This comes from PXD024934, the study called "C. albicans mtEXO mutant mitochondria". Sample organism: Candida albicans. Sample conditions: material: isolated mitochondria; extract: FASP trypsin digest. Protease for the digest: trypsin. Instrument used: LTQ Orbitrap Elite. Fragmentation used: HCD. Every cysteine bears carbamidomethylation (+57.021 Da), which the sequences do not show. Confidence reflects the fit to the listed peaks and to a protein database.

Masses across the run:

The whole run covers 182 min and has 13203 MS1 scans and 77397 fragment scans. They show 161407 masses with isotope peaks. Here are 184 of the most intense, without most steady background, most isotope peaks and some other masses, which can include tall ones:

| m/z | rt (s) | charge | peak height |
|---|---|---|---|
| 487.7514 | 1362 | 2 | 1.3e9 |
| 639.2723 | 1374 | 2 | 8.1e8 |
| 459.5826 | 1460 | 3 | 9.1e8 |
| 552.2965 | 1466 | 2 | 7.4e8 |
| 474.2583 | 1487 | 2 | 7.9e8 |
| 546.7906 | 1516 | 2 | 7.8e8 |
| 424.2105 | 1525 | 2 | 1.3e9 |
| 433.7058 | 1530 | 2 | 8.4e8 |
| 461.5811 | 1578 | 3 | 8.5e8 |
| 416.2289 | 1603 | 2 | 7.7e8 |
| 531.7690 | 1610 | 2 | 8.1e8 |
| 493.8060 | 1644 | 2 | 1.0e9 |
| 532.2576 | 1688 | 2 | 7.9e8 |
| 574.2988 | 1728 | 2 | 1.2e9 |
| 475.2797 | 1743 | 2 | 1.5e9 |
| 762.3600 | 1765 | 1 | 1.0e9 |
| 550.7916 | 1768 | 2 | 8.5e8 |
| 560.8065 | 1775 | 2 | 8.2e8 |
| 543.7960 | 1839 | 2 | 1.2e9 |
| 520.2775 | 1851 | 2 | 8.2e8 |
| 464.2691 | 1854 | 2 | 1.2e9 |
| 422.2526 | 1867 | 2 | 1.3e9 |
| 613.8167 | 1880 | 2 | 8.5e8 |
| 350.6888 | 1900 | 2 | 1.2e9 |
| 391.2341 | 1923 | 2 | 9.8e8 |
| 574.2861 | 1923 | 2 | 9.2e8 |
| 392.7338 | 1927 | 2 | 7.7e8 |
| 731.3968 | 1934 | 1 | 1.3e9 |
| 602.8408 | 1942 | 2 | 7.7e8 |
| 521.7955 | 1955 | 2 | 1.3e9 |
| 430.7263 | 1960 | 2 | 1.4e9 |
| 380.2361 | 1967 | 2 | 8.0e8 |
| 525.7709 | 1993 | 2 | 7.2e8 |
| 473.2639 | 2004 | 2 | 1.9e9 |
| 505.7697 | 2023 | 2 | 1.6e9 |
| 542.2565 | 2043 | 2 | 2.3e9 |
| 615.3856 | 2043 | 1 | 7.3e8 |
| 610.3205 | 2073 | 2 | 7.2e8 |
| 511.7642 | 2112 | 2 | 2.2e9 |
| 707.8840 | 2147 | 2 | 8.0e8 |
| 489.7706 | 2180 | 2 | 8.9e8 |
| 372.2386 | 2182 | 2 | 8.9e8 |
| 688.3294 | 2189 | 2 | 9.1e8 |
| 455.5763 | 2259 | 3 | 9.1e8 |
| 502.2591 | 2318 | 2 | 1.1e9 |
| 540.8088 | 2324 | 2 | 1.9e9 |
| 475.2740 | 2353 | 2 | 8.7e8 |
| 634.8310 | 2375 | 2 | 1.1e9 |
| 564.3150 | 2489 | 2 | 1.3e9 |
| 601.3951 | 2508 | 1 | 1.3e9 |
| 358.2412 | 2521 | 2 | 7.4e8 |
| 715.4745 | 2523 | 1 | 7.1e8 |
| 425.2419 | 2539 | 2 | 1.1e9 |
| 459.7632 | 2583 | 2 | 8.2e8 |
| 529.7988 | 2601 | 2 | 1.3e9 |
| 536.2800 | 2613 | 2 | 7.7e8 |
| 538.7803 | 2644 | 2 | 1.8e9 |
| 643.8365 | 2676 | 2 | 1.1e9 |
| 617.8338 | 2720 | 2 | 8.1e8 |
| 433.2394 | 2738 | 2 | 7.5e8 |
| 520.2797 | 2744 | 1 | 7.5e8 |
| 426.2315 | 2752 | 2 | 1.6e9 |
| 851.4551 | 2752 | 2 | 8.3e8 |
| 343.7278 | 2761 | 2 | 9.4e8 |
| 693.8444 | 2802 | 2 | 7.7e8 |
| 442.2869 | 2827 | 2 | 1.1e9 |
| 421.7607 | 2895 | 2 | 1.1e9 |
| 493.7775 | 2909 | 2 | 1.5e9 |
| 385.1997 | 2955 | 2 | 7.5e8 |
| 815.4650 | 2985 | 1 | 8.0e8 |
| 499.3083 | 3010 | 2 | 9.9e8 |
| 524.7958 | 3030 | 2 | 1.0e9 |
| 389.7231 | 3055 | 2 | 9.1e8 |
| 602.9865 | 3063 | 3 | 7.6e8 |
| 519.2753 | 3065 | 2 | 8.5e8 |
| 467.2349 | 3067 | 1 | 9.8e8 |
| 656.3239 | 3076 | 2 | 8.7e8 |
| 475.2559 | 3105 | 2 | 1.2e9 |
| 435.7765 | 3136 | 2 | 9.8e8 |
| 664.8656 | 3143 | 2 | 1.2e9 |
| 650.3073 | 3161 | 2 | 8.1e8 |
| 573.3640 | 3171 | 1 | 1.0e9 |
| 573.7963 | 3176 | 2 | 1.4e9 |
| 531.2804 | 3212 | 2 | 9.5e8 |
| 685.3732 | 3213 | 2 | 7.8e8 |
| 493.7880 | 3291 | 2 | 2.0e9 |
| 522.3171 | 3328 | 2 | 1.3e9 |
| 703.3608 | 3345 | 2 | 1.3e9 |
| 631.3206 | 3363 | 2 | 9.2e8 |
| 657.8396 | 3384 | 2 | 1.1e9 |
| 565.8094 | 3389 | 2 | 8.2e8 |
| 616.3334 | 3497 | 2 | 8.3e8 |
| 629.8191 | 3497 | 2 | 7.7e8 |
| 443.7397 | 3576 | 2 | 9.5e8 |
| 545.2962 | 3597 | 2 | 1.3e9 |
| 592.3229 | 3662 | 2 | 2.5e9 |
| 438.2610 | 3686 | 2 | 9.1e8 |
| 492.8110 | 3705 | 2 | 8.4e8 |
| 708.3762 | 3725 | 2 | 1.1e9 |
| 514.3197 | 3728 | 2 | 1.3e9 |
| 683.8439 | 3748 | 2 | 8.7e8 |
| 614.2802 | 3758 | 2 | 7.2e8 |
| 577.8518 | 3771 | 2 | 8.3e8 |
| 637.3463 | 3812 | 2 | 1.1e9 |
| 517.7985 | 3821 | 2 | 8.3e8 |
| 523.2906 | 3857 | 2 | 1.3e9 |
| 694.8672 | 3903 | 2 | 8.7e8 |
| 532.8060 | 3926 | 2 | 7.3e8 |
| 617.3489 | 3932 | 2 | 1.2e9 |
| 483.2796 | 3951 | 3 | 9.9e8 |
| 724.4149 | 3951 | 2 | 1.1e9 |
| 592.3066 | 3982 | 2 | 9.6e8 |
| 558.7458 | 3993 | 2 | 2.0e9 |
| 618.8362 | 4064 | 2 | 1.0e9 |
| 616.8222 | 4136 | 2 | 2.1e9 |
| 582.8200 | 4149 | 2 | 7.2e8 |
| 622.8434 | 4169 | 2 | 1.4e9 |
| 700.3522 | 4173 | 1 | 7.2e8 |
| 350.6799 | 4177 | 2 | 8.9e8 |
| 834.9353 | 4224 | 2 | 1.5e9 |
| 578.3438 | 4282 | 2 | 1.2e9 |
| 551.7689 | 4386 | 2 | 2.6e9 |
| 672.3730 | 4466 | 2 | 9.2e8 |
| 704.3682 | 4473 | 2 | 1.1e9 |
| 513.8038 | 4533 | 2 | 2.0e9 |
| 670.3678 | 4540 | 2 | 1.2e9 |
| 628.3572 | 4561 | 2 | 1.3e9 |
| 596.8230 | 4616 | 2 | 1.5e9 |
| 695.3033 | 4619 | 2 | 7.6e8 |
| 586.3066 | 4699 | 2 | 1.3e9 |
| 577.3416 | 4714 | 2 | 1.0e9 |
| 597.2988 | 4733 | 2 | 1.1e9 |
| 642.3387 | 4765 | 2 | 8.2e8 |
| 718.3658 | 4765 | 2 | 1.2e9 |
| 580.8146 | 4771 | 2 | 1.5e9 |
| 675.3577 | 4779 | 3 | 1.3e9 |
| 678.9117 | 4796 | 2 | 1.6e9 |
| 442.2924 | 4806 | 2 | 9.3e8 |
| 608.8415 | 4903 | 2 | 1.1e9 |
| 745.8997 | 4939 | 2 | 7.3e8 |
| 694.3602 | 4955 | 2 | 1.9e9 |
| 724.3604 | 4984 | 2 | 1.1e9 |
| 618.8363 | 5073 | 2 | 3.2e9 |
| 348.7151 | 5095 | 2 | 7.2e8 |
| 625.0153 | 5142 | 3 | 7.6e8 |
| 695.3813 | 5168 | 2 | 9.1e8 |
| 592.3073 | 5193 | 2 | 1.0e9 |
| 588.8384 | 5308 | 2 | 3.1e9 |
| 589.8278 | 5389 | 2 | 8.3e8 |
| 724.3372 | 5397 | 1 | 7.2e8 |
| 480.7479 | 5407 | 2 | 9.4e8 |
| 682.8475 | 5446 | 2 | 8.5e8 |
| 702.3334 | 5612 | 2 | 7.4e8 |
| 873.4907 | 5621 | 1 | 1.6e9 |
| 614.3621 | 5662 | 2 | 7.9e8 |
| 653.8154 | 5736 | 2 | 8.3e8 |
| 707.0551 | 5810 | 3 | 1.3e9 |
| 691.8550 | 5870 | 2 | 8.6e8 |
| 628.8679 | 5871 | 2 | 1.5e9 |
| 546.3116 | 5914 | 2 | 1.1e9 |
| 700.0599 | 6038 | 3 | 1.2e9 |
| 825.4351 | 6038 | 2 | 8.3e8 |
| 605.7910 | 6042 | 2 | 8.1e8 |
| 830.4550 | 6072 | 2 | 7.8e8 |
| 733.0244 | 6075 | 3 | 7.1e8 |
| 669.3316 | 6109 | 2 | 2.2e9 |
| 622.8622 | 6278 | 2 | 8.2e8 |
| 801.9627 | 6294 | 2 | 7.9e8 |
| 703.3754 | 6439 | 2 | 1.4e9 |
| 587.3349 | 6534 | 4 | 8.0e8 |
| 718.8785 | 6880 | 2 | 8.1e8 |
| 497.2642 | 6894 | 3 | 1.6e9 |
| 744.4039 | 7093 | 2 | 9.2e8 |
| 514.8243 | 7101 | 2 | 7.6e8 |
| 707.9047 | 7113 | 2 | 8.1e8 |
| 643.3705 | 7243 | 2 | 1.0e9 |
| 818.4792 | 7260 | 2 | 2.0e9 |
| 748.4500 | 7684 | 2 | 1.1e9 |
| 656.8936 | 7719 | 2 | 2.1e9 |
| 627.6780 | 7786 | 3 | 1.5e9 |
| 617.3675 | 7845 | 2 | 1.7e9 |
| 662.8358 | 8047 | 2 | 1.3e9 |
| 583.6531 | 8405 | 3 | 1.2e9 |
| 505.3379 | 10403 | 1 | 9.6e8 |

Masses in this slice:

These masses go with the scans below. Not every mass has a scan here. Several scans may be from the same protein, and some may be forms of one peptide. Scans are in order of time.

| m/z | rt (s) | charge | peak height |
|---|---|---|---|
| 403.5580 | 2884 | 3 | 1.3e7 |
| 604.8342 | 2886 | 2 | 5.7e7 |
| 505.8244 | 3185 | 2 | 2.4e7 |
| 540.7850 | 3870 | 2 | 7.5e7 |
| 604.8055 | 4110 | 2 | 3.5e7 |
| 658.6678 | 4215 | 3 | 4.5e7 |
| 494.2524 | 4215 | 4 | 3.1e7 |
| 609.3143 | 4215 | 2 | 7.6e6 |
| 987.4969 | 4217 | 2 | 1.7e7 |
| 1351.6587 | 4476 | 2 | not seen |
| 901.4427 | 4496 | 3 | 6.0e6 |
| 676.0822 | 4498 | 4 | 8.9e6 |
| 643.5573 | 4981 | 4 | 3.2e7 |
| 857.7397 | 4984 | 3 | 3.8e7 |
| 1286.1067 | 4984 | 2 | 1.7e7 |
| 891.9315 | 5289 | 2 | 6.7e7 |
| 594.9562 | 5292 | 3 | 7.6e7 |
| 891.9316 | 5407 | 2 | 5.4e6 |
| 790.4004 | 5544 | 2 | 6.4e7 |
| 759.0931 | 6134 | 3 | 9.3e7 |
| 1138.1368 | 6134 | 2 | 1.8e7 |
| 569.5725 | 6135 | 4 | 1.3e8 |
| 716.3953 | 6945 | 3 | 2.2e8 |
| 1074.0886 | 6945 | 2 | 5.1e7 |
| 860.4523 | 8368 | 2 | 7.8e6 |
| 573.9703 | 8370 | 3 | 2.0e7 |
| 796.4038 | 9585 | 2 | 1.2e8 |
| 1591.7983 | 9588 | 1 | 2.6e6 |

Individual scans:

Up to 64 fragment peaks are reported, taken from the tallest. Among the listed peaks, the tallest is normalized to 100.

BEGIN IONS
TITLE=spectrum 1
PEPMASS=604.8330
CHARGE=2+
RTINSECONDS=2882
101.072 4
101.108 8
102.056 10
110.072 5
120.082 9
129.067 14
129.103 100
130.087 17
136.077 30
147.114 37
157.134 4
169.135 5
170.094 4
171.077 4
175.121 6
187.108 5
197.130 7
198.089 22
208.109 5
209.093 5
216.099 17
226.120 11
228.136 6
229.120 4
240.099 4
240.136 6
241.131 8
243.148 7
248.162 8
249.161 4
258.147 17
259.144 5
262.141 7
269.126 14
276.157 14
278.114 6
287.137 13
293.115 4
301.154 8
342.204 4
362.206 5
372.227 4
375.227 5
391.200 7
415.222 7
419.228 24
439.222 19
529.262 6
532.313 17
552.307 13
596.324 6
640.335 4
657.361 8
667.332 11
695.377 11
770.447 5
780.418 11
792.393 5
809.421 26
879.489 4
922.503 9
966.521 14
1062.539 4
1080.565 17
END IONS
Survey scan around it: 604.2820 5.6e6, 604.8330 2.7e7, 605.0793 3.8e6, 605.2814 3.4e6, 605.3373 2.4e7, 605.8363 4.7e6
Assignments: 147.11 is y1; 276.16 is y2; 439.22 is y3; 552.31 is y4; 667.33 is y5; 780.42 is y6; 879.49 is y7; 966.52 is y8; 1080.57 is y9; 243.15 is b2; 657.36 is b6; 770.45 is b7; 129.10 is y1-H2O; 130.09 is y1-NH3; 258.15 is y2-H2O; 226.12 is b2-NH3; 640.34 is b6-NH3; 101.11 is a1; 596.32 is parent-NH3++; 301.15 is internal-NSV; 342.20 is internal-IDI; 415.22 is internal-SVID; 102.06 is imm(E); 136.08 is imm(Y)
Candidate peptides:
  KNSVIDIYEK: 0.99
Protein: 2-oxoglutarate dehydrogenase, mitochondrial (KGD1, A0A1D8PJ26)
Another precursor seems to contribute: AGSAINYIGNTK/2 at m/z 604.82, with 129.07 is b2; 216.10 is b3; 248.16 is y2; 287.14 is b4; 362.21 is y3; 419.23 is y4; 532.31 is y5; 695.38 is y6; 809.42 is y7; 922.50 is y8

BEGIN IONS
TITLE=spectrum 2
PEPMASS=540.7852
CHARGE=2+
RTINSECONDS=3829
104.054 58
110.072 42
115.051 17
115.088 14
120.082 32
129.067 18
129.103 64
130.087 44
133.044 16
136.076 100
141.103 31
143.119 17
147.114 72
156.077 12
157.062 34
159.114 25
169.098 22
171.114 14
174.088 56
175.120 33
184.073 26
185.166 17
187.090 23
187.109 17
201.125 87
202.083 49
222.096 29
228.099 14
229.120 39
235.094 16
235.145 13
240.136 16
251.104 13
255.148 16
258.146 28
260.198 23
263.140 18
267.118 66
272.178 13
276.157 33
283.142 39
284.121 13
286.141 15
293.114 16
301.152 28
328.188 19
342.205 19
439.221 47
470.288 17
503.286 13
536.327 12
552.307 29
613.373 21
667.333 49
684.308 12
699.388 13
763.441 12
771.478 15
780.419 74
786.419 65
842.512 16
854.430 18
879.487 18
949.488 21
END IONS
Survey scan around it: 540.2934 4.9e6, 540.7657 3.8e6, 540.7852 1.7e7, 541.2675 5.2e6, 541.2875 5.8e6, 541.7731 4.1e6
Relative to scan 1, the neutral mass is about 128.10 Da lighter. Shared peaks include that scan's y1, y2, y3, y4, y5, y6 and y7.
Assignments: 147.11 is y1; 276.16 is y2; 439.22 is y3; 552.31 is y4; 667.33 is y5; 780.42 is y6; 879.49 is y7; 202.08 is b2; 301.15 is b3; 129.10 is y1-H2O; 130.09 is y1-NH3; 258.15 is y2-H2O; 949.49 is y8-NH3; 184.07 is b2-H2O; 283.14 is b3-H2O; 174.09 is a2; 328.19 is internal-VID; 342.21 is internal-IDI; 136.08 is imm(Y)
Candidate peptides:
  NSVIDIYEK: 0.99
Protein: 2-oxoglutarate dehydrogenase, mitochondrial (KGD1, A0A1D8PJ26)

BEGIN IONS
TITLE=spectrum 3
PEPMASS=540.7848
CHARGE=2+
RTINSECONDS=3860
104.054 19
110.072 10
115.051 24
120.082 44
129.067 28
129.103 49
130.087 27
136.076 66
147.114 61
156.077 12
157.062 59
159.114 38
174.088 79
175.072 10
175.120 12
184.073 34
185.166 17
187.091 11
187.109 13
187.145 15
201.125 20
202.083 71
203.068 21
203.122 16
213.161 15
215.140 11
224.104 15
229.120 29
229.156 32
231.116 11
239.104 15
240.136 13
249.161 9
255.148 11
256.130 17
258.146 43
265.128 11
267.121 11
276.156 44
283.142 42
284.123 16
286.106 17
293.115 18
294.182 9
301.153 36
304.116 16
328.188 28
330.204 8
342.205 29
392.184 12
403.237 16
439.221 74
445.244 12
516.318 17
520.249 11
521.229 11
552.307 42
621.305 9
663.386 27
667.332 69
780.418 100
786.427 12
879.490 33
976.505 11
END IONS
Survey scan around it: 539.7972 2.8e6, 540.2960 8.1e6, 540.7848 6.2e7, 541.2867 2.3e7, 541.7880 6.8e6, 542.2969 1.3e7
Same precursor as scan 2. Recurring here: that scan's b3, y1, y2, y3, y4, y5, y6 and y7.
Assignments: 147.11 is y1; 276.16 is y2; 439.22 is y3; 552.31 is y4; 667.33 is y5; 780.42 is y6; 879.49 is y7; 202.08 is b2; 301.15 is b3; 129.10 is y1-H2O; 130.09 is y1-NH3; 258.15 is y2-H2O; 184.07 is b2-H2O; 283.14 is b3-H2O; 284.12 is b3-NH3; 174.09 is a2; 159.11 is internal-SV-CO; 185.17 is internal-VI-CO; 187.11 is internal-SV; 201.13 is internal-ID-CO; 213.16 is internal-VI; 229.12 is internal-ID; 293.12 is internal-YE; 328.19 is internal-VID; 342.21 is internal-IDI; 392.18 is internal-DIY; 521.23 is internal-DIYE; 136.08 is imm(Y)
Candidate peptides:
  NSVIDIYEK: 0.99
Protein: 2-oxoglutarate dehydrogenase, mitochondrial (KGD1, A0A1D8PJ26)

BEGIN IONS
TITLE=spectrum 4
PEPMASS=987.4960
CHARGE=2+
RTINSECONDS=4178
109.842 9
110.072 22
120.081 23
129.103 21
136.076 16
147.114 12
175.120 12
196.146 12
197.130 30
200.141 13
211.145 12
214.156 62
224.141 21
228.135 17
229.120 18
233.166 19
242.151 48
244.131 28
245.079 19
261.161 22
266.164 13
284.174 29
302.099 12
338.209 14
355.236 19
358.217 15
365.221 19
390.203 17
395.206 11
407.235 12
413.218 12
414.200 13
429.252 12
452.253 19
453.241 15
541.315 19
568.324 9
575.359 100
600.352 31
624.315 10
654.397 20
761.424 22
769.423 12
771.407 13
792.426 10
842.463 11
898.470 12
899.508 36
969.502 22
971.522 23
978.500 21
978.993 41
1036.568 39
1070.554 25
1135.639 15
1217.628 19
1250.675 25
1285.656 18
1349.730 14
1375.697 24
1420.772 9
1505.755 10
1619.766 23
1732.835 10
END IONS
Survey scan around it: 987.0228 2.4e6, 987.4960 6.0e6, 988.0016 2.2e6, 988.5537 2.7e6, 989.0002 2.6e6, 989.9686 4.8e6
Assignments: 147.11 is y1; 284.17 is y2; 413.22 is y3; 541.32 is y4; 654.40 is y5; 769.42 is y6; 898.47 is y7; 969.50 is y8; 1070.55 is y9; 1217.63 is y10; 1375.70 is y12; 1619.77 is y14; 1732.84 is y15; 242.15 is b2; 355.24 is b3; 129.10 is y1-H2O; 266.16 is y2-H2O; 395.21 is y3-H2O; 224.14 is b2-H2O; 338.21 is b3-NH3; 452.25 is b4-H2O; 453.24 is b4-NH3; 214.16 is a2; 978.50 is parent-H2O++; 978.99 is parent-NH3++; 229.12 is internal-ID; 245.08 is internal-DE; 302.10 is internal-DEG; 110.07 is imm(H); 120.08 is imm(F)
Candidate peptides:
  QLIDEGTFTAEDIKEHK: 0.99
Protein: 2-oxoglutarate dehydrogenase, mitochondrial (KGD1, A0A1D8PJ26)
Another precursor seems to contribute: LFEYAVDVHGNKPALGSR/2 at m/z 987.02, with 175.12 is y1; 261.16 is b2; 390.20 is b3; 600.35 is y6; 899.51 is y9; 1036.57 is y10; 1135.64 is y11; 1250.68 is y12; 1349.73 is y13; 1420.77 is y14

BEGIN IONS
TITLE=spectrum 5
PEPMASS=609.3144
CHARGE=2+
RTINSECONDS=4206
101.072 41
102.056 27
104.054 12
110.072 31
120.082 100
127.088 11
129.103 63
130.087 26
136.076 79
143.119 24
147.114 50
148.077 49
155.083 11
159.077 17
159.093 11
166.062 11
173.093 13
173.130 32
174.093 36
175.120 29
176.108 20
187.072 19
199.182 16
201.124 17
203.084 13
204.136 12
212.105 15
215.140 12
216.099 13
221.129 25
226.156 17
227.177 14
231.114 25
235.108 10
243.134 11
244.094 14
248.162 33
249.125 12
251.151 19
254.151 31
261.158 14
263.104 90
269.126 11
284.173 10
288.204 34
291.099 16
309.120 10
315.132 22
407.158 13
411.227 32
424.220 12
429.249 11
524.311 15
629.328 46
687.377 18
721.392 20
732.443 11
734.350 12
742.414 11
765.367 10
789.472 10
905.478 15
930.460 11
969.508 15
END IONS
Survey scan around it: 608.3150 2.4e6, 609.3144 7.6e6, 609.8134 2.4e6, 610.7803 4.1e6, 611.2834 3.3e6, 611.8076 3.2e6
Assignments: no ion series assigned
Candidate peptides: unidentified

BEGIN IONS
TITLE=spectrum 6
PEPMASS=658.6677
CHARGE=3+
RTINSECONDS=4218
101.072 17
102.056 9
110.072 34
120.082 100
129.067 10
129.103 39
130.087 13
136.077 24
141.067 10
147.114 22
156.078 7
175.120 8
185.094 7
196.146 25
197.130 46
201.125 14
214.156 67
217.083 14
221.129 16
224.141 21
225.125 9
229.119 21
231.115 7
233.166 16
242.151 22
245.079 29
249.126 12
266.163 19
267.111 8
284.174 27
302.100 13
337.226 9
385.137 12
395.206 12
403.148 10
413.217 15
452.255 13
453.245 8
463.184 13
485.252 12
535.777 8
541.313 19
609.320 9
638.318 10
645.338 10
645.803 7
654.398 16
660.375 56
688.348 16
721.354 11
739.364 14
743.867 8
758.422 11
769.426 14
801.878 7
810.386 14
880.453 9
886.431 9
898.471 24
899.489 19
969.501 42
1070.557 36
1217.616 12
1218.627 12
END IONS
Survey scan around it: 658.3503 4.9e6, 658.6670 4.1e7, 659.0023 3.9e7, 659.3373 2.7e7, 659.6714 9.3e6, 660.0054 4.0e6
Same neutral mass as scan 4, in a different charge state. The peaks in common include that scan's y3, y4, y5, y6, y7, y8, y9 and y10.
Assignments: 147.11 is y1; 284.17 is y2; 413.22 is y3; 541.31 is y4; 654.40 is y5; 769.43 is y6; 898.47 is y7; 969.50 is y8; 485.25 is y8++; 1070.56 is y9; 535.78 is y9++; 1217.62 is y10; 609.32 is y10++; 688.35 is y12++; 810.39 is y14++; 242.15 is b2; 129.10 is y1-H2O; 130.09 is y1-NH3; 266.16 is y2-H2O; 395.21 is y3-H2O; 880.45 is y7-H2O; 743.87 is y13-H2O++; 801.88 is y14-NH3++; 224.14 is b2-H2O; 225.13 is b2-NH3; 337.23 is b3-H2O; 452.26 is b4-H2O; 638.32 is b6-H2O; 739.36 is b7-H2O; 886.43 is b8-H2O; 101.07 is a1; 214.16 is a2; 201.13 is internal-ID-CO; 217.08 is internal-DE-CO; 221.13 is internal-TF-CO; 229.12 is internal-ID; 231.12 is internal-TF-H2O; 245.08 is internal-DE; 249.13 is internal-TF; 267.11 is internal-EH; 302.10 is internal-DEG; 403.15 is internal-DEGT; 102.06 is imm(E); 110.07 is imm(H); 120.08 is imm(F); 1218.63 is y10 isotope
Candidate peptides:
  QLIDEGTFTAEDIKEHK: 0.99
Protein: 2-oxoglutarate dehydrogenase, mitochondrial (KGD1, A0A1D8PJ26)

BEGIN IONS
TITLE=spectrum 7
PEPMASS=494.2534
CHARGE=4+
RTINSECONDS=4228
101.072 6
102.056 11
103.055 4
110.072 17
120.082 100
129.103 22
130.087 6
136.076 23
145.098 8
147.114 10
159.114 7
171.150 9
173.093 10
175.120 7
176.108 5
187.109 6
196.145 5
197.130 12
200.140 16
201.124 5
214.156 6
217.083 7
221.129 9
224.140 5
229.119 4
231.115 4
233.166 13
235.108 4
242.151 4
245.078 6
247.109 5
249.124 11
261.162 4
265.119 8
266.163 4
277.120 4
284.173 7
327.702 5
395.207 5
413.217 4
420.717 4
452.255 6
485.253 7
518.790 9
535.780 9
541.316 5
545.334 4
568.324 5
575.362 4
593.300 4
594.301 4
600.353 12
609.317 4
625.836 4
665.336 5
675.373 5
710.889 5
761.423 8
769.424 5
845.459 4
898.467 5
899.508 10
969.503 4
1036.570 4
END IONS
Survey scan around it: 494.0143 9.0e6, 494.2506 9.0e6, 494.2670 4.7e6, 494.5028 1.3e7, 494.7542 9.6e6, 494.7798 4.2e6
The same neutral mass as scan 6, at another charge and at about the same time. Shared peaks include scan 6's y3, y4, y6, y7, y8, y8++, y9++ and y10++.
Assignments: 147.11 is y1; 284.17 is y2; 413.22 is y3; 541.32 is y4; 327.70 is y5++; 769.42 is y6; 898.47 is y7; 969.50 is y8; 485.25 is y8++; 535.78 is y9++; 609.32 is y10++; 242.15 is b2; 129.10 is y1-H2O; 130.09 is y1-NH3; 266.16 is y2-H2O; 395.21 is y3-H2O; 224.14 is b2-H2O; 452.26 is b4-H2O; 101.07 is a1; 214.16 is a2; 145.10 is internal-TA-CO; 173.09 is internal-TA; 201.12 is internal-ID-CO; 217.08 is internal-DE-CO; 221.13 is internal-TF-CO; 229.12 is internal-ID; 231.12 is internal-TF-H2O; 245.08 is internal-DE; 249.12 is internal-TF; 102.06 is imm(E); 110.07 is imm(H); 120.08 is imm(F)
Candidate peptides:
  QLIDEGTFTAEDIKEHK: 0.99
Protein: 2-oxoglutarate dehydrogenase, mitochondrial (KGD1, A0A1D8PJ26)

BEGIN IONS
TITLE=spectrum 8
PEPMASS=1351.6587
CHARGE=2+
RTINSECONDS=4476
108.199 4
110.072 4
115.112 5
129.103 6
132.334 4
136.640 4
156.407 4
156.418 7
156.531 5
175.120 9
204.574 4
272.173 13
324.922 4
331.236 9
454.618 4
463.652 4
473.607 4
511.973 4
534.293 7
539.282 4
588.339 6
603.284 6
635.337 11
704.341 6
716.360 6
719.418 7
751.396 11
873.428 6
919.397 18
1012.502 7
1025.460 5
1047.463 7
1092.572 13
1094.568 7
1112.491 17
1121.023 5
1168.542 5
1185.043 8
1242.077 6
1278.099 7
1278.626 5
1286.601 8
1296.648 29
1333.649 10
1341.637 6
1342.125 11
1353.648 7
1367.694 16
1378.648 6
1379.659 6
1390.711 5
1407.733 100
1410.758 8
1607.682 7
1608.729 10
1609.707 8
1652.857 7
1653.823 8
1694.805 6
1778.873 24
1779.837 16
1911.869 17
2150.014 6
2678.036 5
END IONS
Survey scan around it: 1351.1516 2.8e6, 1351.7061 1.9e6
Assignments: 331.24 is y3; 588.34 is y5; 751.40 is y6; 1092.57 is y9; 1653.82 is y14; 1286.60 is y22++; 919.40 is b8; 1047.46 is b9; 1608.73 is b14; 1121.02 is b19++; 1242.08 is b21++; 129.10 is y1-H2O; 1278.10 is y22-NH3++; 1112.49 is b19-NH3++; 1341.64 is parent-H2O++; 1342.13 is parent-NH3++; 110.07 is imm(H)
Candidate peptides:
  KHGHNETDQPSFTQ[Deamidated]PLMYQEIAK with an M+2 precursor: 0.65
  KHGHNETDQPSFTQPLMYQEIAK with an M+3 precursor: 0.25
Deamidation and a 13C precursor both add about 1 Da.
Protein: 2-oxoglutarate dehydrogenase, mitochondrial (KGD1, A0A1D8PJ26)

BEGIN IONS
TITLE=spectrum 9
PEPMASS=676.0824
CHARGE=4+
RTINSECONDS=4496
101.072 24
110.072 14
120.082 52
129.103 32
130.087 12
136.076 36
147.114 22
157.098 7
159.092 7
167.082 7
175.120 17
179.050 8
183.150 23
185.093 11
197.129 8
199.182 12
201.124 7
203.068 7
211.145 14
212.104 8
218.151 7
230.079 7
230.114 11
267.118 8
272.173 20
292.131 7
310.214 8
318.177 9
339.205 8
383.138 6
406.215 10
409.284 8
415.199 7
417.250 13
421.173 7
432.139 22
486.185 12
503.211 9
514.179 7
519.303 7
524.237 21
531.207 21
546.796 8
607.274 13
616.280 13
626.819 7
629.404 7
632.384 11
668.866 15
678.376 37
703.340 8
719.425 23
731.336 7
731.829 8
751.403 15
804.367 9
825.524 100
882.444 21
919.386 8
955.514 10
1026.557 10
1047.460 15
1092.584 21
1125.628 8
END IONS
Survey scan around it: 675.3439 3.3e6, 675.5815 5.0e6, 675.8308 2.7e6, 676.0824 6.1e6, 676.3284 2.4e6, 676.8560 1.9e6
Assignments: 147.11 is y1; 218.15 is y2; 751.40 is y6; 882.44 is y7; 1092.58 is y9; 546.80 is y9++; 1047.46 is b9; 524.24 is b9++; 616.28 is b11++; 129.10 is y1-H2O; 130.09 is y1-NH3; 201.12 is y2-NH3; 607.27 is b11-H2O++; 731.34 is b13-H2O++; 731.83 is b13-NH3++; 339.21 is internal-QPL; 421.17 is internal-YQE; 101.07 is imm(Q); 110.07 is imm(H); 120.08 is imm(F); 136.08 is imm(Y)
Candidate peptides:
  KHGHNETDQPSFTQPLMYQEIAK with an M+2 precursor: 0.90
Protein: 2-oxoglutarate dehydrogenase, mitochondrial (KGD1, A0A1D8PJ26)

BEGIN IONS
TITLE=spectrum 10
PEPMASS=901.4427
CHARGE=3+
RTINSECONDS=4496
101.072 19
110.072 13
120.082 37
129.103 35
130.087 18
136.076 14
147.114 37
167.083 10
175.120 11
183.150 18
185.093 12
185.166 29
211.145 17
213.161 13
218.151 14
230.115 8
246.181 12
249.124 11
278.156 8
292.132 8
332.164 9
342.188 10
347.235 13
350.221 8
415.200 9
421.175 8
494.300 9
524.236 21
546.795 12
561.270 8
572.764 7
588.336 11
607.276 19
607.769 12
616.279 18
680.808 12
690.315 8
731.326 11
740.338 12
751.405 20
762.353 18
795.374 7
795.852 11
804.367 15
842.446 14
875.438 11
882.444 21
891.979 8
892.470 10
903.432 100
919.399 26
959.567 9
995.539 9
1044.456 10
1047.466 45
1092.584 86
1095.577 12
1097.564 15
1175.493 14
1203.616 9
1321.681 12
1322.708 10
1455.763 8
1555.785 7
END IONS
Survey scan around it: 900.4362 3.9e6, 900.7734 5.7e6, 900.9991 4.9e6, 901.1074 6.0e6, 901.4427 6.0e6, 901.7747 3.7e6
Assignments: 147.11 is y1; 218.15 is y2; 588.34 is y5; 751.41 is y6; 882.44 is y7; 995.54 is y8; 1092.58 is y9; 546.80 is y9++; 1321.68 is y11; 1555.79 is y13; 919.40 is b8; 1047.47 is b9; 524.24 is b9++; 572.76 is b10++; 616.28 is b11++; 740.34 is b13++; 129.10 is y1-H2O; 130.09 is y1-NH3; 1203.62 is y10-NH3; 607.28 is b11-H2O++; 607.77 is b11-NH3++; 680.81 is b12-H2O++; 731.33 is b13-H2O++; 795.85 is b14-NH3++; 167.08 is internal-PS-H2O; 183.15 is internal-PL-CO; 185.09 is internal-PS; 211.15 is internal-PL; 230.12 is internal-TQ; 249.12 is internal-FT; 292.13 is internal-YQ; 332.16 is internal-PSF; 342.19 is internal-PLM; 421.18 is internal-YQE; 561.27 is internal-PSFTQ; 762.35 is internal-PLMYQE; 101.07 is imm(Q); 110.07 is imm(H); 120.08 is imm(F); 136.08 is imm(Y)
Candidate peptides:
  KHGHNETDQPSFTQPLMYQEIAK with an M+3 precursor: 0.99
Protein: 2-oxoglutarate dehydrogenase, mitochondrial (KGD1, A0A1D8PJ26)

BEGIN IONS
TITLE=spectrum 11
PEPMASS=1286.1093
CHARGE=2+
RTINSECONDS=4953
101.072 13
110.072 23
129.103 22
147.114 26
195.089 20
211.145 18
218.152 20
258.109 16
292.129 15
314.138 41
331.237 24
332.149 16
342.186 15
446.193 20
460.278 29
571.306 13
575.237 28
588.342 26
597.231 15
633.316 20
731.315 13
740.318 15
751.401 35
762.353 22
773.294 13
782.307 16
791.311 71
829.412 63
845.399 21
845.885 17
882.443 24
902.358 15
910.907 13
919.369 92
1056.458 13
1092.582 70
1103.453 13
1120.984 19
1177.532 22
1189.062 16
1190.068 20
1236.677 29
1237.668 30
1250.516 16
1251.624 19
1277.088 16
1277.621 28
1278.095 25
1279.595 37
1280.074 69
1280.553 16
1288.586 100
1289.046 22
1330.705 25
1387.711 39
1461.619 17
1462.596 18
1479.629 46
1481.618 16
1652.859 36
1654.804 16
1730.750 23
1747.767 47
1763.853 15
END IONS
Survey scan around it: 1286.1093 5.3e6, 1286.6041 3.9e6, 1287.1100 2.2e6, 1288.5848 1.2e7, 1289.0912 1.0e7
Assignments: 147.11 is y1; 218.15 is y2; 331.24 is y3; 460.28 is y4; 588.34 is y5; 751.40 is y6; 882.44 is y7; 1092.58 is y9; 1652.86 is y14; 1189.06 is y20++; 195.09 is b2; 332.15 is b3; 446.19 is b4; 575.24 is b5; 791.31 is b7; 919.37 is b8; 1103.45 is b10; 1250.52 is b11; 1479.63 is b13; 740.32 is b13++; 845.40 is b15++; 910.91 is b16++; 1056.46 is b18++; 1120.98 is b19++; 1177.53 is b20++; 129.10 is y1-H2O; 571.31 is y5-NH3; 1763.85 is y15-NH3; 314.14 is b3-H2O; 773.29 is b7-H2O; 1461.62 is b13-H2O; 1462.60 is b13-NH3; 731.32 is b13-H2O++; 1277.09 is parent-H2O++; 211.15 is internal-PL; 258.11 is internal-QE; 292.13 is internal-YQ; 342.19 is internal-PLM; 762.35 is internal-PLMYQE; 101.07 is imm(Q); 110.07 is imm(H)
Candidate peptides:
  HGHNETDQPSFTQPLMYQEIAK: 0.99
Protein: 2-oxoglutarate dehydrogenase, mitochondrial (KGD1, A0A1D8PJ26)

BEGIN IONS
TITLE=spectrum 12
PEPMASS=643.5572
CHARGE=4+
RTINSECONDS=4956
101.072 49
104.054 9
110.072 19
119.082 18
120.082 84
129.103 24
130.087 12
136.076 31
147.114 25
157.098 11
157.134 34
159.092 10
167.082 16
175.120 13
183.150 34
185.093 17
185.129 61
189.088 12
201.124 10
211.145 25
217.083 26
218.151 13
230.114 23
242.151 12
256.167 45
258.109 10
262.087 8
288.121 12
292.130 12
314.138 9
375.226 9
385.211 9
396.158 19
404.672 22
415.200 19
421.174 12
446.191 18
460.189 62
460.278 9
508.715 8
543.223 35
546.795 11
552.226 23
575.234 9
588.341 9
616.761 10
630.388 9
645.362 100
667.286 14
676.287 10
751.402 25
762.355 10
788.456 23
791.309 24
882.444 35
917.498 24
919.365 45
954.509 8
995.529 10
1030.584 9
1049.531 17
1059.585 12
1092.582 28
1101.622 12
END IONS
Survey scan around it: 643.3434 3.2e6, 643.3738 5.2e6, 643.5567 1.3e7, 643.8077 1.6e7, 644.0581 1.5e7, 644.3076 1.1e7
The same neutral mass as scan 11, in a different charge state and at about the same time. The peaks in common include that scan's b8, y1, y2, y4, y5, y6, y7 and y9.
Assignments: 147.11 is y1; 218.15 is y2; 460.28 is y4; 588.34 is y5; 751.40 is y6; 882.44 is y7; 995.53 is y8; 1092.58 is y9; 546.80 is y9++; 446.19 is b4; 575.23 is b5; 288.12 is b5++; 676.29 is b6; 791.31 is b7; 396.16 is b7++; 919.37 is b8; 460.19 is b8++; 508.72 is b9++; 552.23 is b10++; 129.10 is y1-H2O; 130.09 is y1-NH3; 201.12 is y2-NH3; 314.14 is b3-H2O; 543.22 is b10-H2O++; 616.76 is b11-H2O++; 667.29 is b12-H2O++; 157.10 is internal-PS-CO; 157.13 is internal-IA-CO; 167.08 is internal-PS-H2O; 183.15 is internal-PL-CO; 185.09 is internal-PS; 185.13 is internal-IA; 189.09 is internal-TD-CO; 211.15 is internal-PL; 217.08 is internal-TD; 230.11 is internal-TQ; 258.11 is internal-QE; 292.13 is internal-YQ; 421.17 is internal-YQE; 762.36 is internal-PLMYQE; 101.07 is imm(Q); 104.05 is imm(M); 110.07 is imm(H); 120.08 is imm(F); 136.08 is imm(Y)
Candidate peptides:
  HGHNETDQPSFTQPLMYQEIAK: 0.99
Protein: 2-oxoglutarate dehydrogenase, mitochondrial (KGD1, A0A1D8PJ26)

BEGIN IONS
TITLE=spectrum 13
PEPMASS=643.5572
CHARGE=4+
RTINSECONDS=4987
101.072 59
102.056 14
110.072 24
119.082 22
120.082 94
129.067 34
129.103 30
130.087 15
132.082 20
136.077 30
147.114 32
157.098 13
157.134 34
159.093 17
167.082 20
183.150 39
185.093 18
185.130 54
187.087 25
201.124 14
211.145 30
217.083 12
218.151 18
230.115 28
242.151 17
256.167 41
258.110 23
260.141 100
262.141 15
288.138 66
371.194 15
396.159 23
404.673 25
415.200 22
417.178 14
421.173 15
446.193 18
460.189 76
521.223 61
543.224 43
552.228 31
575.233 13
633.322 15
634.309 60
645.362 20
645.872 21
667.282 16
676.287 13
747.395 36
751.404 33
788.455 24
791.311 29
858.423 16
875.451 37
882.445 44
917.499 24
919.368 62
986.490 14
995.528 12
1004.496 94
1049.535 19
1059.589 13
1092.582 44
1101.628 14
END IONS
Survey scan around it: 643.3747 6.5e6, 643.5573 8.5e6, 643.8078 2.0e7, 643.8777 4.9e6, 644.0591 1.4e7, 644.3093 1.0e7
The same precursor as scan 12. The peaks in common include that scan's b8++, b10++, y1, y2, y6, y7, y8 and y9.
Assignments: 147.11 is y1; 218.15 is y2; 751.40 is y6; 882.45 is y7; 995.53 is y8; 1092.58 is y9; 446.19 is b4; 575.23 is b5; 676.29 is b6; 791.31 is b7; 396.16 is b7++; 919.37 is b8; 460.19 is b8++; 552.23 is b10++; 129.10 is y1-H2O; 130.09 is y1-NH3; 201.12 is y2-NH3; 543.22 is b10-H2O++; 667.28 is b12-H2O++; 371.19 is internal-QEI; 421.17 is internal-YQE; 101.07 is imm(Q); 102.06 is imm(E); 110.07 is imm(H); 120.08 is imm(F); 136.08 is imm(Y)
Candidate peptides:
  HGHNETDQPSFTQPLMYQEIAK: 0.99
Protein: 2-oxoglutarate dehydrogenase, mitochondrial (KGD1, A0A1D8PJ26)
Another precursor seems to contribute: IAALESAGVVVEK/2 at m/z 643.37, with 185.13 is b2; 256.17 is b3; 788.46 is y8; 917.50 is y9; 1101.63 is y11

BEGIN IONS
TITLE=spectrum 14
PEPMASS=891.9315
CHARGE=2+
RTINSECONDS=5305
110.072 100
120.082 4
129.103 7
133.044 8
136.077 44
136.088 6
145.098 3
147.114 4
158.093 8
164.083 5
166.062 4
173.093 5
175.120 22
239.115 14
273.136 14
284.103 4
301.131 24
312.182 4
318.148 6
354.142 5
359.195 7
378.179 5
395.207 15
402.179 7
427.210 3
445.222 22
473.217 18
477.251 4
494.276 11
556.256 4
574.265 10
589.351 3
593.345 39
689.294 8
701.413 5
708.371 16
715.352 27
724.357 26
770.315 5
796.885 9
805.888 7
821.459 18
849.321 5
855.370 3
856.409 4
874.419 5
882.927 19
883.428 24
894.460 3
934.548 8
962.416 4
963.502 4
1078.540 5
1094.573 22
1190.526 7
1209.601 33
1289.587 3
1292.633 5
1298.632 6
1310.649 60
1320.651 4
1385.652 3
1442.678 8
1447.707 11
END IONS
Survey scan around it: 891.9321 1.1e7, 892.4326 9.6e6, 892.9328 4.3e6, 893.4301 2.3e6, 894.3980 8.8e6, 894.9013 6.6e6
Assignments: 175.12 is y1; 395.21 is y3; 494.28 is y4; 593.35 is y5; 708.37 is y6; 821.46 is y7; 934.55 is y8; 1094.57 is y9; 1209.60 is y10; 1310.65 is y11; 1447.71 is y12; 724.36 is y12++; 805.89 is y13++; 856.41 is y14++; 173.09 is b2; 473.22 is b4; 574.27 is b5; 689.29 is b6; 849.32 is b7; 962.42 is b8; 1190.53 is b10; 1289.59 is b11; 158.09 is y1-NH3; 378.18 is y3-NH3; 477.25 is y4-NH3; 1292.63 is y11-H2O; 715.35 is y12-H2O++; 796.89 is y13-H2O++; 318.15 is b3-H2O; 556.26 is b5-H2O; 145.10 is a2; 445.22 is a4; 882.93 is parent-H2O++; 883.43 is parent-NH3++; 239.12 is internal-HT; 273.14 is internal-YH-CO; 301.13 is internal-YH; 354.14 is internal-HTD; 402.18 is internal-TYH; 110.07 is imm(H); 133.04 is imm(C(cam)); 136.08 is imm(Y)
Candidate peptides:
  ATYHTDCIIDVVGYR: 0.99
Protein: 2-oxoglutarate dehydrogenase, mitochondrial (KGD1, A0A1D8PJ26)

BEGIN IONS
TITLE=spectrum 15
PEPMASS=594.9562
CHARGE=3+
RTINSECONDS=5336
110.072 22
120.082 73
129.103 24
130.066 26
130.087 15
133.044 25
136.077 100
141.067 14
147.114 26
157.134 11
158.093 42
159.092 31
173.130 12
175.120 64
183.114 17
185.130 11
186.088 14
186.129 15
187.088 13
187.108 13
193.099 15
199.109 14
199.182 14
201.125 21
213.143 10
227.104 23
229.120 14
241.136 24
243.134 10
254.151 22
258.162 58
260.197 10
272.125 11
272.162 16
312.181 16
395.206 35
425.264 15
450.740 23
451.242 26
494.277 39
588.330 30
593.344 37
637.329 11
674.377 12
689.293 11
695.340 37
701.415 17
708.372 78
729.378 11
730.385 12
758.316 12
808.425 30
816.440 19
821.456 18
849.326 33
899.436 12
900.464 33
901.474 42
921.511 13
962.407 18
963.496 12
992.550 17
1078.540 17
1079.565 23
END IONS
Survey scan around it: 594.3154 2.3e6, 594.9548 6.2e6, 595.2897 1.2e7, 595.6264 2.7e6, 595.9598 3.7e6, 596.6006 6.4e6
Same neutral mass as scan 14, in a different charge state. Recurring here: scan 14's b7, b8, y1, y3, y4, y5, y6 and y7.
Assignments: 175.12 is y1; 395.21 is y3; 494.28 is y4; 593.34 is y5; 708.37 is y6; 821.46 is y7; 689.29 is b6; 849.33 is b7; 962.41 is b8; 158.09 is y1-NH3; 110.07 is imm(H); 133.04 is imm(C(cam)); 136.08 is imm(Y)
Candidate peptides:
  ATYHTDCIIDVVGYR: 0.99
Protein: 2-oxoglutarate dehydrogenase, mitochondrial (KGD1, A0A1D8PJ26)

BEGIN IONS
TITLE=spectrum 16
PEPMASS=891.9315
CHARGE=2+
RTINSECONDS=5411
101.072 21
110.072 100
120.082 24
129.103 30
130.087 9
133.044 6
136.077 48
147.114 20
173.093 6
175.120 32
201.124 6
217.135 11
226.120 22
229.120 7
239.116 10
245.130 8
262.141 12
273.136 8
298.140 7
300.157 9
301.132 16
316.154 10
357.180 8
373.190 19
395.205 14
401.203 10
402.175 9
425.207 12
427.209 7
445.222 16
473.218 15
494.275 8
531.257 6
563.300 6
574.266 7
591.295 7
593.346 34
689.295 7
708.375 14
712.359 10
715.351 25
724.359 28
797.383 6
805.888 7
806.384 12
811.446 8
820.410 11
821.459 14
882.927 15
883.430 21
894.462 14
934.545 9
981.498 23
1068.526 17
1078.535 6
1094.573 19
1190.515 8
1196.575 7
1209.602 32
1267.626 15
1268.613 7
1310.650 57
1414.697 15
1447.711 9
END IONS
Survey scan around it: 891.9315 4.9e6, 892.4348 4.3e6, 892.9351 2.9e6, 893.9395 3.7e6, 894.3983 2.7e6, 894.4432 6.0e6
The same precursor as scan 14, but 2 min later. Shared peaks include that scan's y7, y8, y9, y10, y11, y12, y12++ and y13++.
Assignments: 175.12 is y1; 395.21 is y3; 494.28 is y4; 593.35 is y5; 708.38 is y6; 821.46 is y7; 934.55 is y8; 1094.57 is y9; 1209.60 is y10; 1310.65 is y11; 1447.71 is y12; 724.36 is y12++; 805.89 is y13++; 173.09 is b2; 473.22 is b4; 574.27 is b5; 689.30 is b6; 1190.52 is b10; 715.35 is y12-H2O++; 797.38 is y13-NH3++; 445.22 is a4; 882.93 is parent-H2O++; 201.12 is internal-ID-CO; 229.12 is internal-ID; 239.12 is internal-HT; 273.14 is internal-YH-CO; 301.13 is internal-YH; 110.07 is imm(H); 133.04 is imm(C(cam)); 136.08 is imm(Y); 806.38 is y13++ isotope; 883.43 is parent-H2O++ isotope
Candidate peptides:
  ATYHTDCIIDVVGYR: 0.99
Protein: 2-oxoglutarate dehydrogenase, mitochondrial (KGD1, A0A1D8PJ26)

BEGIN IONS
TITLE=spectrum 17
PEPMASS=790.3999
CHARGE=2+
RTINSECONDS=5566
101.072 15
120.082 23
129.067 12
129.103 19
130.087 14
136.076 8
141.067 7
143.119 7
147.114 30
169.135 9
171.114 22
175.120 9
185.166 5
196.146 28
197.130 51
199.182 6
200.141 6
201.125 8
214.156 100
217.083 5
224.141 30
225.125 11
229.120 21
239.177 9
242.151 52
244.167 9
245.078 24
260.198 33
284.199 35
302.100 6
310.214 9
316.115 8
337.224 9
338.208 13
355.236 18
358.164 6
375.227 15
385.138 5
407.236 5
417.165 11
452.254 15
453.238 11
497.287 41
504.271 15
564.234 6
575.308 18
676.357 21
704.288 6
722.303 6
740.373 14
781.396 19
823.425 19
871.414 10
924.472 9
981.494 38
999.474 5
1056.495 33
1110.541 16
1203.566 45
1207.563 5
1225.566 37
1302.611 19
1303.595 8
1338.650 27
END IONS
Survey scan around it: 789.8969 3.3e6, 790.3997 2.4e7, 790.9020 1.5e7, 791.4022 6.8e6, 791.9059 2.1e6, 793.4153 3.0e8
Against scan 4, the neutral mass is about 394.19 Da lighter. The peaks in common include scan 4's b2, b3 and y1. Shifted by that mass: scan 4's y5 to 260.20 (y2 here), y6 to 375.23 (y3 here), y7 to 504.27 (y4 here), y8 to 575.31 (y5 here), y9 to 676.36 (y6 here).
Assignments: 147.11 is y1; 260.20 is y2; 375.23 is y3; 504.27 is y4; 575.31 is y5; 676.36 is y6; 823.43 is y7; 924.47 is y8; 981.49 is y9; 1110.54 is y10; 1225.57 is y11; 1338.65 is y12; 242.15 is b2; 355.24 is b3; 129.10 is y1-H2O; 130.09 is y1-NH3; 1207.56 is y11-H2O; 224.14 is b2-H2O; 225.13 is b2-NH3; 337.22 is b3-H2O; 338.21 is b3-NH3; 452.25 is b4-H2O; 453.24 is b4-NH3; 101.07 is a1; 214.16 is a2; 781.40 is parent-H2O++; 201.13 is internal-ID-CO; 217.08 is internal-DE-CO; 229.12 is internal-ID; 245.08 is internal-DE; 302.10 is internal-DEG; 316.12 is internal-AED; 358.16 is internal-IDE; 417.17 is internal-TAED; 120.08 is imm(F)
Candidate peptides:
  QLIDEGTFTAEDIK: 0.99
Protein: 2-oxoglutarate dehydrogenase, mitochondrial (KGD1, A0A1D8PJ26)

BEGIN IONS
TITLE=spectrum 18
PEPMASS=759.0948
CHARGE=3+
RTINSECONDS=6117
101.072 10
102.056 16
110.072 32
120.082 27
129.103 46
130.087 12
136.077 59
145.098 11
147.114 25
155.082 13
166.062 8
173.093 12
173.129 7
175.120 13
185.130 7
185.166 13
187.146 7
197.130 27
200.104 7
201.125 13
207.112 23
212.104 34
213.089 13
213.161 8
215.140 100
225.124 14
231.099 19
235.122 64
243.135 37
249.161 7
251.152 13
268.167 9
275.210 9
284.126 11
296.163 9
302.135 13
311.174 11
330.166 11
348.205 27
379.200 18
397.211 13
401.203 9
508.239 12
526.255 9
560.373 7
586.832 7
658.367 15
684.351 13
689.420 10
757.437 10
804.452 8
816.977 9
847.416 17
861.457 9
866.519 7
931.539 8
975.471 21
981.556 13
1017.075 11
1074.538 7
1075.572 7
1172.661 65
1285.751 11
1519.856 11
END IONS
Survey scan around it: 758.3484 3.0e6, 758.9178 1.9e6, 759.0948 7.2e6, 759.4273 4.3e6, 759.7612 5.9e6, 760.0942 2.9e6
Assignments: 147.11 is y1; 275.21 is y2; 689.42 is y6; 804.45 is y7; 1172.66 is y11; 586.83 is y11++; 1285.75 is y12; 1519.86 is y14; 816.98 is y15++; 866.52 is y16++; 981.56 is y18++; 1017.08 is y19++; 243.14 is b2; 129.10 is y1-H2O; 130.09 is y1-NH3; 225.12 is b2-H2O; 296.16 is b3-H2O; 397.21 is b4-H2O; 526.26 is b5-H2O; 102.06 is a1; 215.14 is a2; 284.13 is internal-ATE-H2O; 302.14 is internal-ATE; 330.17 is internal-TEV; 348.21 is internal-LPH; 401.20 is internal-ATEV; 110.07 is imm(H)
Candidate peptides:
  ELATEVLPHLPTAVDEATLKK: 0.99
Protein: 2-oxoglutarate dehydrogenase, mitochondrial (KGD1, A0A1D8PJ26)

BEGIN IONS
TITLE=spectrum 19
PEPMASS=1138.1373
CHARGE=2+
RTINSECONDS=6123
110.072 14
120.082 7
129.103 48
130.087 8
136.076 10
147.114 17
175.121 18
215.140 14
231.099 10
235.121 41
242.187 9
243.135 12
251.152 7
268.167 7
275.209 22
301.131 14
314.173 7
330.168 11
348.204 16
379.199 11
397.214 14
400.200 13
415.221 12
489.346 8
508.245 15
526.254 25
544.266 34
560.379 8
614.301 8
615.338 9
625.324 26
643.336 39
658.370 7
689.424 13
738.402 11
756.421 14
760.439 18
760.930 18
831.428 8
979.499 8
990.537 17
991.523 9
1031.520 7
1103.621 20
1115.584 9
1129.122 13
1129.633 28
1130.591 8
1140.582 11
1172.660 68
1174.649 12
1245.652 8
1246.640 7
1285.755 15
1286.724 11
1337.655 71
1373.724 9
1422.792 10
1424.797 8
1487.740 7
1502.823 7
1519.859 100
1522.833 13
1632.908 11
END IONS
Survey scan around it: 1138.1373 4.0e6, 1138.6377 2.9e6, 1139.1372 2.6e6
Same neutral mass as scan 18, in a different charge state and at about the same time. Recurring here: that scan's b2, y1, y2, y6, y11, y12 and y14.
Assignments: 147.11 is y1; 275.21 is y2; 489.35 is y4; 560.38 is y5; 689.42 is y6; 1172.66 is y11; 1285.76 is y12; 1422.79 is y13; 1519.86 is y14; 760.44 is y14++; 243.14 is b2; 314.17 is b3; 415.22 is b4; 544.27 is b5; 643.34 is b6; 756.42 is b7; 990.54 is b9; 1103.62 is b10; 129.10 is y1-H2O; 130.09 is y1-NH3; 1502.82 is y14-NH3; 397.21 is b4-H2O; 526.25 is b5-H2O; 625.32 is b6-H2O; 738.40 is b7-H2O; 215.14 is a2; 615.34 is a6; 1129.12 is parent-H2O++; 1129.63 is parent-NH3++; 231.10 is internal-TE; 235.12 is internal-PH; 242.19 is internal-LK; 251.15 is internal-HL; 330.17 is internal-TEV; 348.20 is internal-LPH; 110.07 is imm(H)
Candidate peptides:
  ELATEVLPHLPTAVDEATLKK: 0.99
Protein: 2-oxoglutarate dehydrogenase, mitochondrial (KGD1, A0A1D8PJ26)

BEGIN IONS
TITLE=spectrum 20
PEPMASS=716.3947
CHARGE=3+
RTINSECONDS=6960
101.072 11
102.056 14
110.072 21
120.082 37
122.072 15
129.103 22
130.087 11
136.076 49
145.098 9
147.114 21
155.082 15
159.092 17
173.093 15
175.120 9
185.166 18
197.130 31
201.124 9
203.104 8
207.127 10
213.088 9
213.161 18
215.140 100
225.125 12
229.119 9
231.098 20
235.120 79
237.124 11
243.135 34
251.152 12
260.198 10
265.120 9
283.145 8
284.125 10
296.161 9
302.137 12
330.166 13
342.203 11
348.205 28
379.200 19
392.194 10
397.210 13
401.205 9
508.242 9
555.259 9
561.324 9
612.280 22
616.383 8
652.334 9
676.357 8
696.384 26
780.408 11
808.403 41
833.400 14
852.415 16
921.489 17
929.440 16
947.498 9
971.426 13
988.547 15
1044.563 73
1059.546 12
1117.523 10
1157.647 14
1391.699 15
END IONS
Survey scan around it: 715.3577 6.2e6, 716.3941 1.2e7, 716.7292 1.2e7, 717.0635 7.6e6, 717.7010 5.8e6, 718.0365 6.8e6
Relative to scan 19, the neutral mass is about 128.10 Da lighter. Shared peaks include that scan's b2 and y1. Shifted by that mass, divided by the ion's charge: scan 19's y6 to 561.32 (y5 here), y11 to 1044.56 (y10 here), y12 to 1157.65 (y11 here), y14++ to 696.38 (y13++ here).
Assignments: 147.11 is y1; 260.20 is y2; 561.32 is y5; 676.36 is y6; 1044.56 is y10; 1157.65 is y11; 696.38 is y13++; 243.14 is b2; 129.10 is y1-H2O; 130.09 is y1-NH3; 330.17 is y6-NH3++; 225.13 is b2-H2O; 296.16 is b3-H2O; 397.21 is b4-H2O; 102.06 is a1; 215.14 is a2; 284.13 is internal-ATE-H2O; 302.14 is internal-ATE; 342.20 is internal-EVL; 348.21 is internal-LPH; 401.21 is internal-ATEV; 110.07 is imm(H)
Candidate peptides:
  ELATEVLPHLPTAVDEATLK: 0.90
Protein: 2-oxoglutarate dehydrogenase, mitochondrial (KGD1, A0A1D8PJ26)

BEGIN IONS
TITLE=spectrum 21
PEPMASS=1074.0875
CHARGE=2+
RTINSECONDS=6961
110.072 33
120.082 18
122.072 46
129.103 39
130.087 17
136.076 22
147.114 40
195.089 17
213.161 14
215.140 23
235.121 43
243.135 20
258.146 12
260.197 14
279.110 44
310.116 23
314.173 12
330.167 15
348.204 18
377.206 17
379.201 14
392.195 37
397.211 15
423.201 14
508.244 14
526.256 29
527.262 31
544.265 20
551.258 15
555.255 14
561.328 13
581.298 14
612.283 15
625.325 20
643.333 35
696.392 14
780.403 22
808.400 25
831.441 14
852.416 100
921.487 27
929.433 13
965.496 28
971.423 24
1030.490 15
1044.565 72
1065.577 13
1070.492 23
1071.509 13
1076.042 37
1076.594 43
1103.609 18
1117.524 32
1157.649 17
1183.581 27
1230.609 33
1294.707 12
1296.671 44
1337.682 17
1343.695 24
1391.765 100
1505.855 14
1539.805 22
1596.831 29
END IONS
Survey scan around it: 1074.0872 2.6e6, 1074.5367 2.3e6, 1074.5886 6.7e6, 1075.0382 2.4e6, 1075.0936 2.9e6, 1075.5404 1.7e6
The same neutral mass as scan 20, in a different charge state and at about the same time. Recurring here: that scan's b2, y1, y2, y5, y10 and y11.
Assignments: 147.11 is y1; 260.20 is y2; 561.33 is y5; 1044.57 is y10; 1157.65 is y11; 1294.71 is y12; 1391.77 is y13; 243.14 is b2; 314.17 is b3; 544.27 is b5; 643.33 is b6; 1103.61 is b10; 129.10 is y1-H2O; 130.09 is y1-NH3; 397.21 is b4-H2O; 526.26 is b5-H2O; 625.33 is b6-H2O; 215.14 is a2; 1065.58 is parent-NH3++; 330.17 is internal-TEV; 348.20 is internal-LPH; 110.07 is imm(H)
Candidate peptides:
  ELATEVLPHLPTAVDEATLK: 0.99
Protein: 2-oxoglutarate dehydrogenase, mitochondrial (KGD1, A0A1D8PJ26)

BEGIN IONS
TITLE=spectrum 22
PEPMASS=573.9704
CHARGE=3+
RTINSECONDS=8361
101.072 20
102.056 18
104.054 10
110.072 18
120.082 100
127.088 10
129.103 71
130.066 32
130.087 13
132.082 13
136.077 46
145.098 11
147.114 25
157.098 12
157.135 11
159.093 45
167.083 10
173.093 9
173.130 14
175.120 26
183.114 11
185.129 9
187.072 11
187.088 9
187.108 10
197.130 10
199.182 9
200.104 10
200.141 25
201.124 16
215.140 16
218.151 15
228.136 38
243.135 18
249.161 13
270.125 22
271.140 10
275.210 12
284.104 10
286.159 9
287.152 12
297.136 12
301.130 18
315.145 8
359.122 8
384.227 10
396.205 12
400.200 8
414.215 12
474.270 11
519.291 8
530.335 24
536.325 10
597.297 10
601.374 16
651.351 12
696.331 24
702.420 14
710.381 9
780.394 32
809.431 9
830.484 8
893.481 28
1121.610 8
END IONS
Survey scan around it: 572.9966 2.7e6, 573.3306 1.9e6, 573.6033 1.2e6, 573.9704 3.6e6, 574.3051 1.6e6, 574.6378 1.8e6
Assignments: 147.11 is y1; 275.21 is y2; 536.33 is y4; 651.35 is y5; 780.39 is y6; 893.48 is y7; 315.15 is b2; 414.22 is b3; 129.10 is y1-H2O; 130.09 is y1-NH3; 519.29 is y4-NH3; 297.14 is b2-H2O; 396.21 is b3-H2O; 696.33 is b5-H2O; 101.07 is a1; 287.15 is a2; 359.12 is internal-EDN; 400.20 is internal-VWN; 102.06 is imm(E); 120.08 is imm(F); 159.09 is imm(W)
Candidate peptides:
  QWVWNILEDNFKK: 0.99
Protein: 2-oxoglutarate dehydrogenase, mitochondrial (KGD1, A0A1D8PJ26)
Another precursor seems to contribute: GVINIVSGFGATAGAAIAK/3 at m/z 573.00, with 157.10 is b2; 218.15 is y2; 384.23 is b4; 530.34 is y6; 601.37 is y7; 702.42 is y8; 830.48 is y10; 1121.61 is y13

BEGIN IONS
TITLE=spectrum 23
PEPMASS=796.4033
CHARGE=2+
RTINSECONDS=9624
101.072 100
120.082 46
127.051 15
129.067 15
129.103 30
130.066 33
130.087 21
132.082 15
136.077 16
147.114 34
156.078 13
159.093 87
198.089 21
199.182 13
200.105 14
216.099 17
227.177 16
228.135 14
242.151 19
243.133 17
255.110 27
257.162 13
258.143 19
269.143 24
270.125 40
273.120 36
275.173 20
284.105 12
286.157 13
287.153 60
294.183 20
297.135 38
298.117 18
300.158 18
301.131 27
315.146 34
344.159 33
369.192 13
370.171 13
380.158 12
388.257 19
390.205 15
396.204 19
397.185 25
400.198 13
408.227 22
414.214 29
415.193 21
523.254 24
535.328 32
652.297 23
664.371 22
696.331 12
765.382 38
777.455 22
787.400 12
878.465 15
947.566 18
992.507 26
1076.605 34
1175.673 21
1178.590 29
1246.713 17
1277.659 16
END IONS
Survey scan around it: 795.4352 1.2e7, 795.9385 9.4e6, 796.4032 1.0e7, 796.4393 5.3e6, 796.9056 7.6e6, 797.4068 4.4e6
Relative to scan 22, the neutral mass is about 128.10 Da lighter. Recurring here: that scan's b2, b3 and y1. Shifted by that mass: scan 22's y4 to 408.23 (y3 here), y5 to 523.25 (y4 here), y6 to 652.30 (y5 here), y7 to 765.38 (y6 here).
Assignments: 147.11 is y1; 294.18 is y2; 408.23 is y3; 523.25 is y4; 652.30 is y5; 765.38 is y6; 878.47 is y7; 992.51 is y8; 1178.59 is y9; 1277.66 is y10; 315.15 is b2; 414.21 is b3; 129.10 is y1-H2O; 130.09 is y1-NH3; 297.14 is b2-H2O; 298.12 is b2-NH3; 396.20 is b3-H2O; 397.19 is b3-NH3; 696.33 is b5-H2O; 101.07 is a1; 287.15 is a2; 787.40 is parent-H2O++; 199.18 is internal-IL-CO; 227.18 is internal-IL; 228.14 is internal-NI; 243.13 is internal-LE; 286.16 is internal-WV; 301.13 is internal-WN; 400.20 is internal-VWN; 120.08 is imm(F); 159.09 is imm(W)
Candidate peptides:
  QWVWNILEDNFK: 0.99
Protein: 2-oxoglutarate dehydrogenase, mitochondrial (KGD1, A0A1D8PJ26)
Another precursor seems to contribute: GSQAAVEAVIEFLQK/2 at m/z 795.43, with 273.12 is b3; 275.17 is y2; 344.16 is b4; 388.26 is y3; 415.19 is b5; 535.33 is y4; 664.37 is y5; 777.46 is y6; 947.57 is y8; 1076.61 is y9; 1175.67 is y10; 1246.71 is y11

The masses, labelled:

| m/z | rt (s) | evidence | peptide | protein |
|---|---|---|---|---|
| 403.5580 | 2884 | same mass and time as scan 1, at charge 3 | KNSVIDIYEK | KGD1 |
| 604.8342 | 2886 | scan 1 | KNSVIDIYEK | KGD1 |
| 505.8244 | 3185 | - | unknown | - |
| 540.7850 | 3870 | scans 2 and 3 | NSVIDIYEK | KGD1 |
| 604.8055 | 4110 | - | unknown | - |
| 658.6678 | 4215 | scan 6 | QLIDEGTFTAEDIKEHK | KGD1 |
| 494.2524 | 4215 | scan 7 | QLIDEGTFTAEDIKEHK | KGD1 |
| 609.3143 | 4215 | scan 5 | unknown | - |
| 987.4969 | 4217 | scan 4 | QLIDEGTFTAEDIKEHK | KGD1 |
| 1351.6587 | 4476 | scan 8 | KHGHNETDQPSFTQ[Deamidated]PLMYQEIAK with an M+2 precursor (uncertain) | KGD1 |
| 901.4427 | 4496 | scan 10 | KHGHNETDQPSFTQPLMYQEIAK with an M+3 precursor | KGD1 |
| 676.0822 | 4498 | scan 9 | KHGHNETDQPSFTQPLMYQEIAK with an M+2 precursor | KGD1 |
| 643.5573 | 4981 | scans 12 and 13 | HGHNETDQPSFTQPLMYQEIAK | KGD1 |
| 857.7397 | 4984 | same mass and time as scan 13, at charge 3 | HGHNETDQPSFTQPLMYQEIAK | KGD1 |
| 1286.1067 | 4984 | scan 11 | HGHNETDQPSFTQPLMYQEIAK | KGD1 |
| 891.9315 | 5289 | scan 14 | ATYHTDCIIDVVGYR | KGD1 |
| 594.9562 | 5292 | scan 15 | ATYHTDCIIDVVGYR | KGD1 |
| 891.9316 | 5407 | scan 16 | ATYHTDCIIDVVGYR | KGD1 |
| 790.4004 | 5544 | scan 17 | QLIDEGTFTAEDIK | KGD1 |
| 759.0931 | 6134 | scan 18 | ELATEVLPHLPTAVDEATLKK | KGD1 |
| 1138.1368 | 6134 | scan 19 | ELATEVLPHLPTAVDEATLKK | KGD1 |
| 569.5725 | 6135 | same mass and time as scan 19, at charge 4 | ELATEVLPHLPTAVDEATLKK | KGD1 |
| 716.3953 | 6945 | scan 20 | ELATEVLPHLPTAVDEATLK | KGD1 |
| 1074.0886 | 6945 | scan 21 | ELATEVLPHLPTAVDEATLK | KGD1 |
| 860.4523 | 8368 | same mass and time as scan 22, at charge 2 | QWVWNILEDNFKK | KGD1 |
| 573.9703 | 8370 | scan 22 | QWVWNILEDNFKK | KGD1 |
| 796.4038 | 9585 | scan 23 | QWVWNILEDNFK | KGD1 |
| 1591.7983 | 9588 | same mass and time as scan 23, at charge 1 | QWVWNILEDNFK | KGD1 |

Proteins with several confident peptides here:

- Scans 1, 2, 3, 4, 6, 7, 8, 9, 10, 11, 12, 13, 14, 15, 16, 17, 18, 19, 20, 21, 22 and 23: 11 peptides of 2-oxoglutarate dehydrogenase, mitochondrial (KGD1, A0A1D8PJ26). These scans cover residues 477-554 and 578-598 of its 996 residues.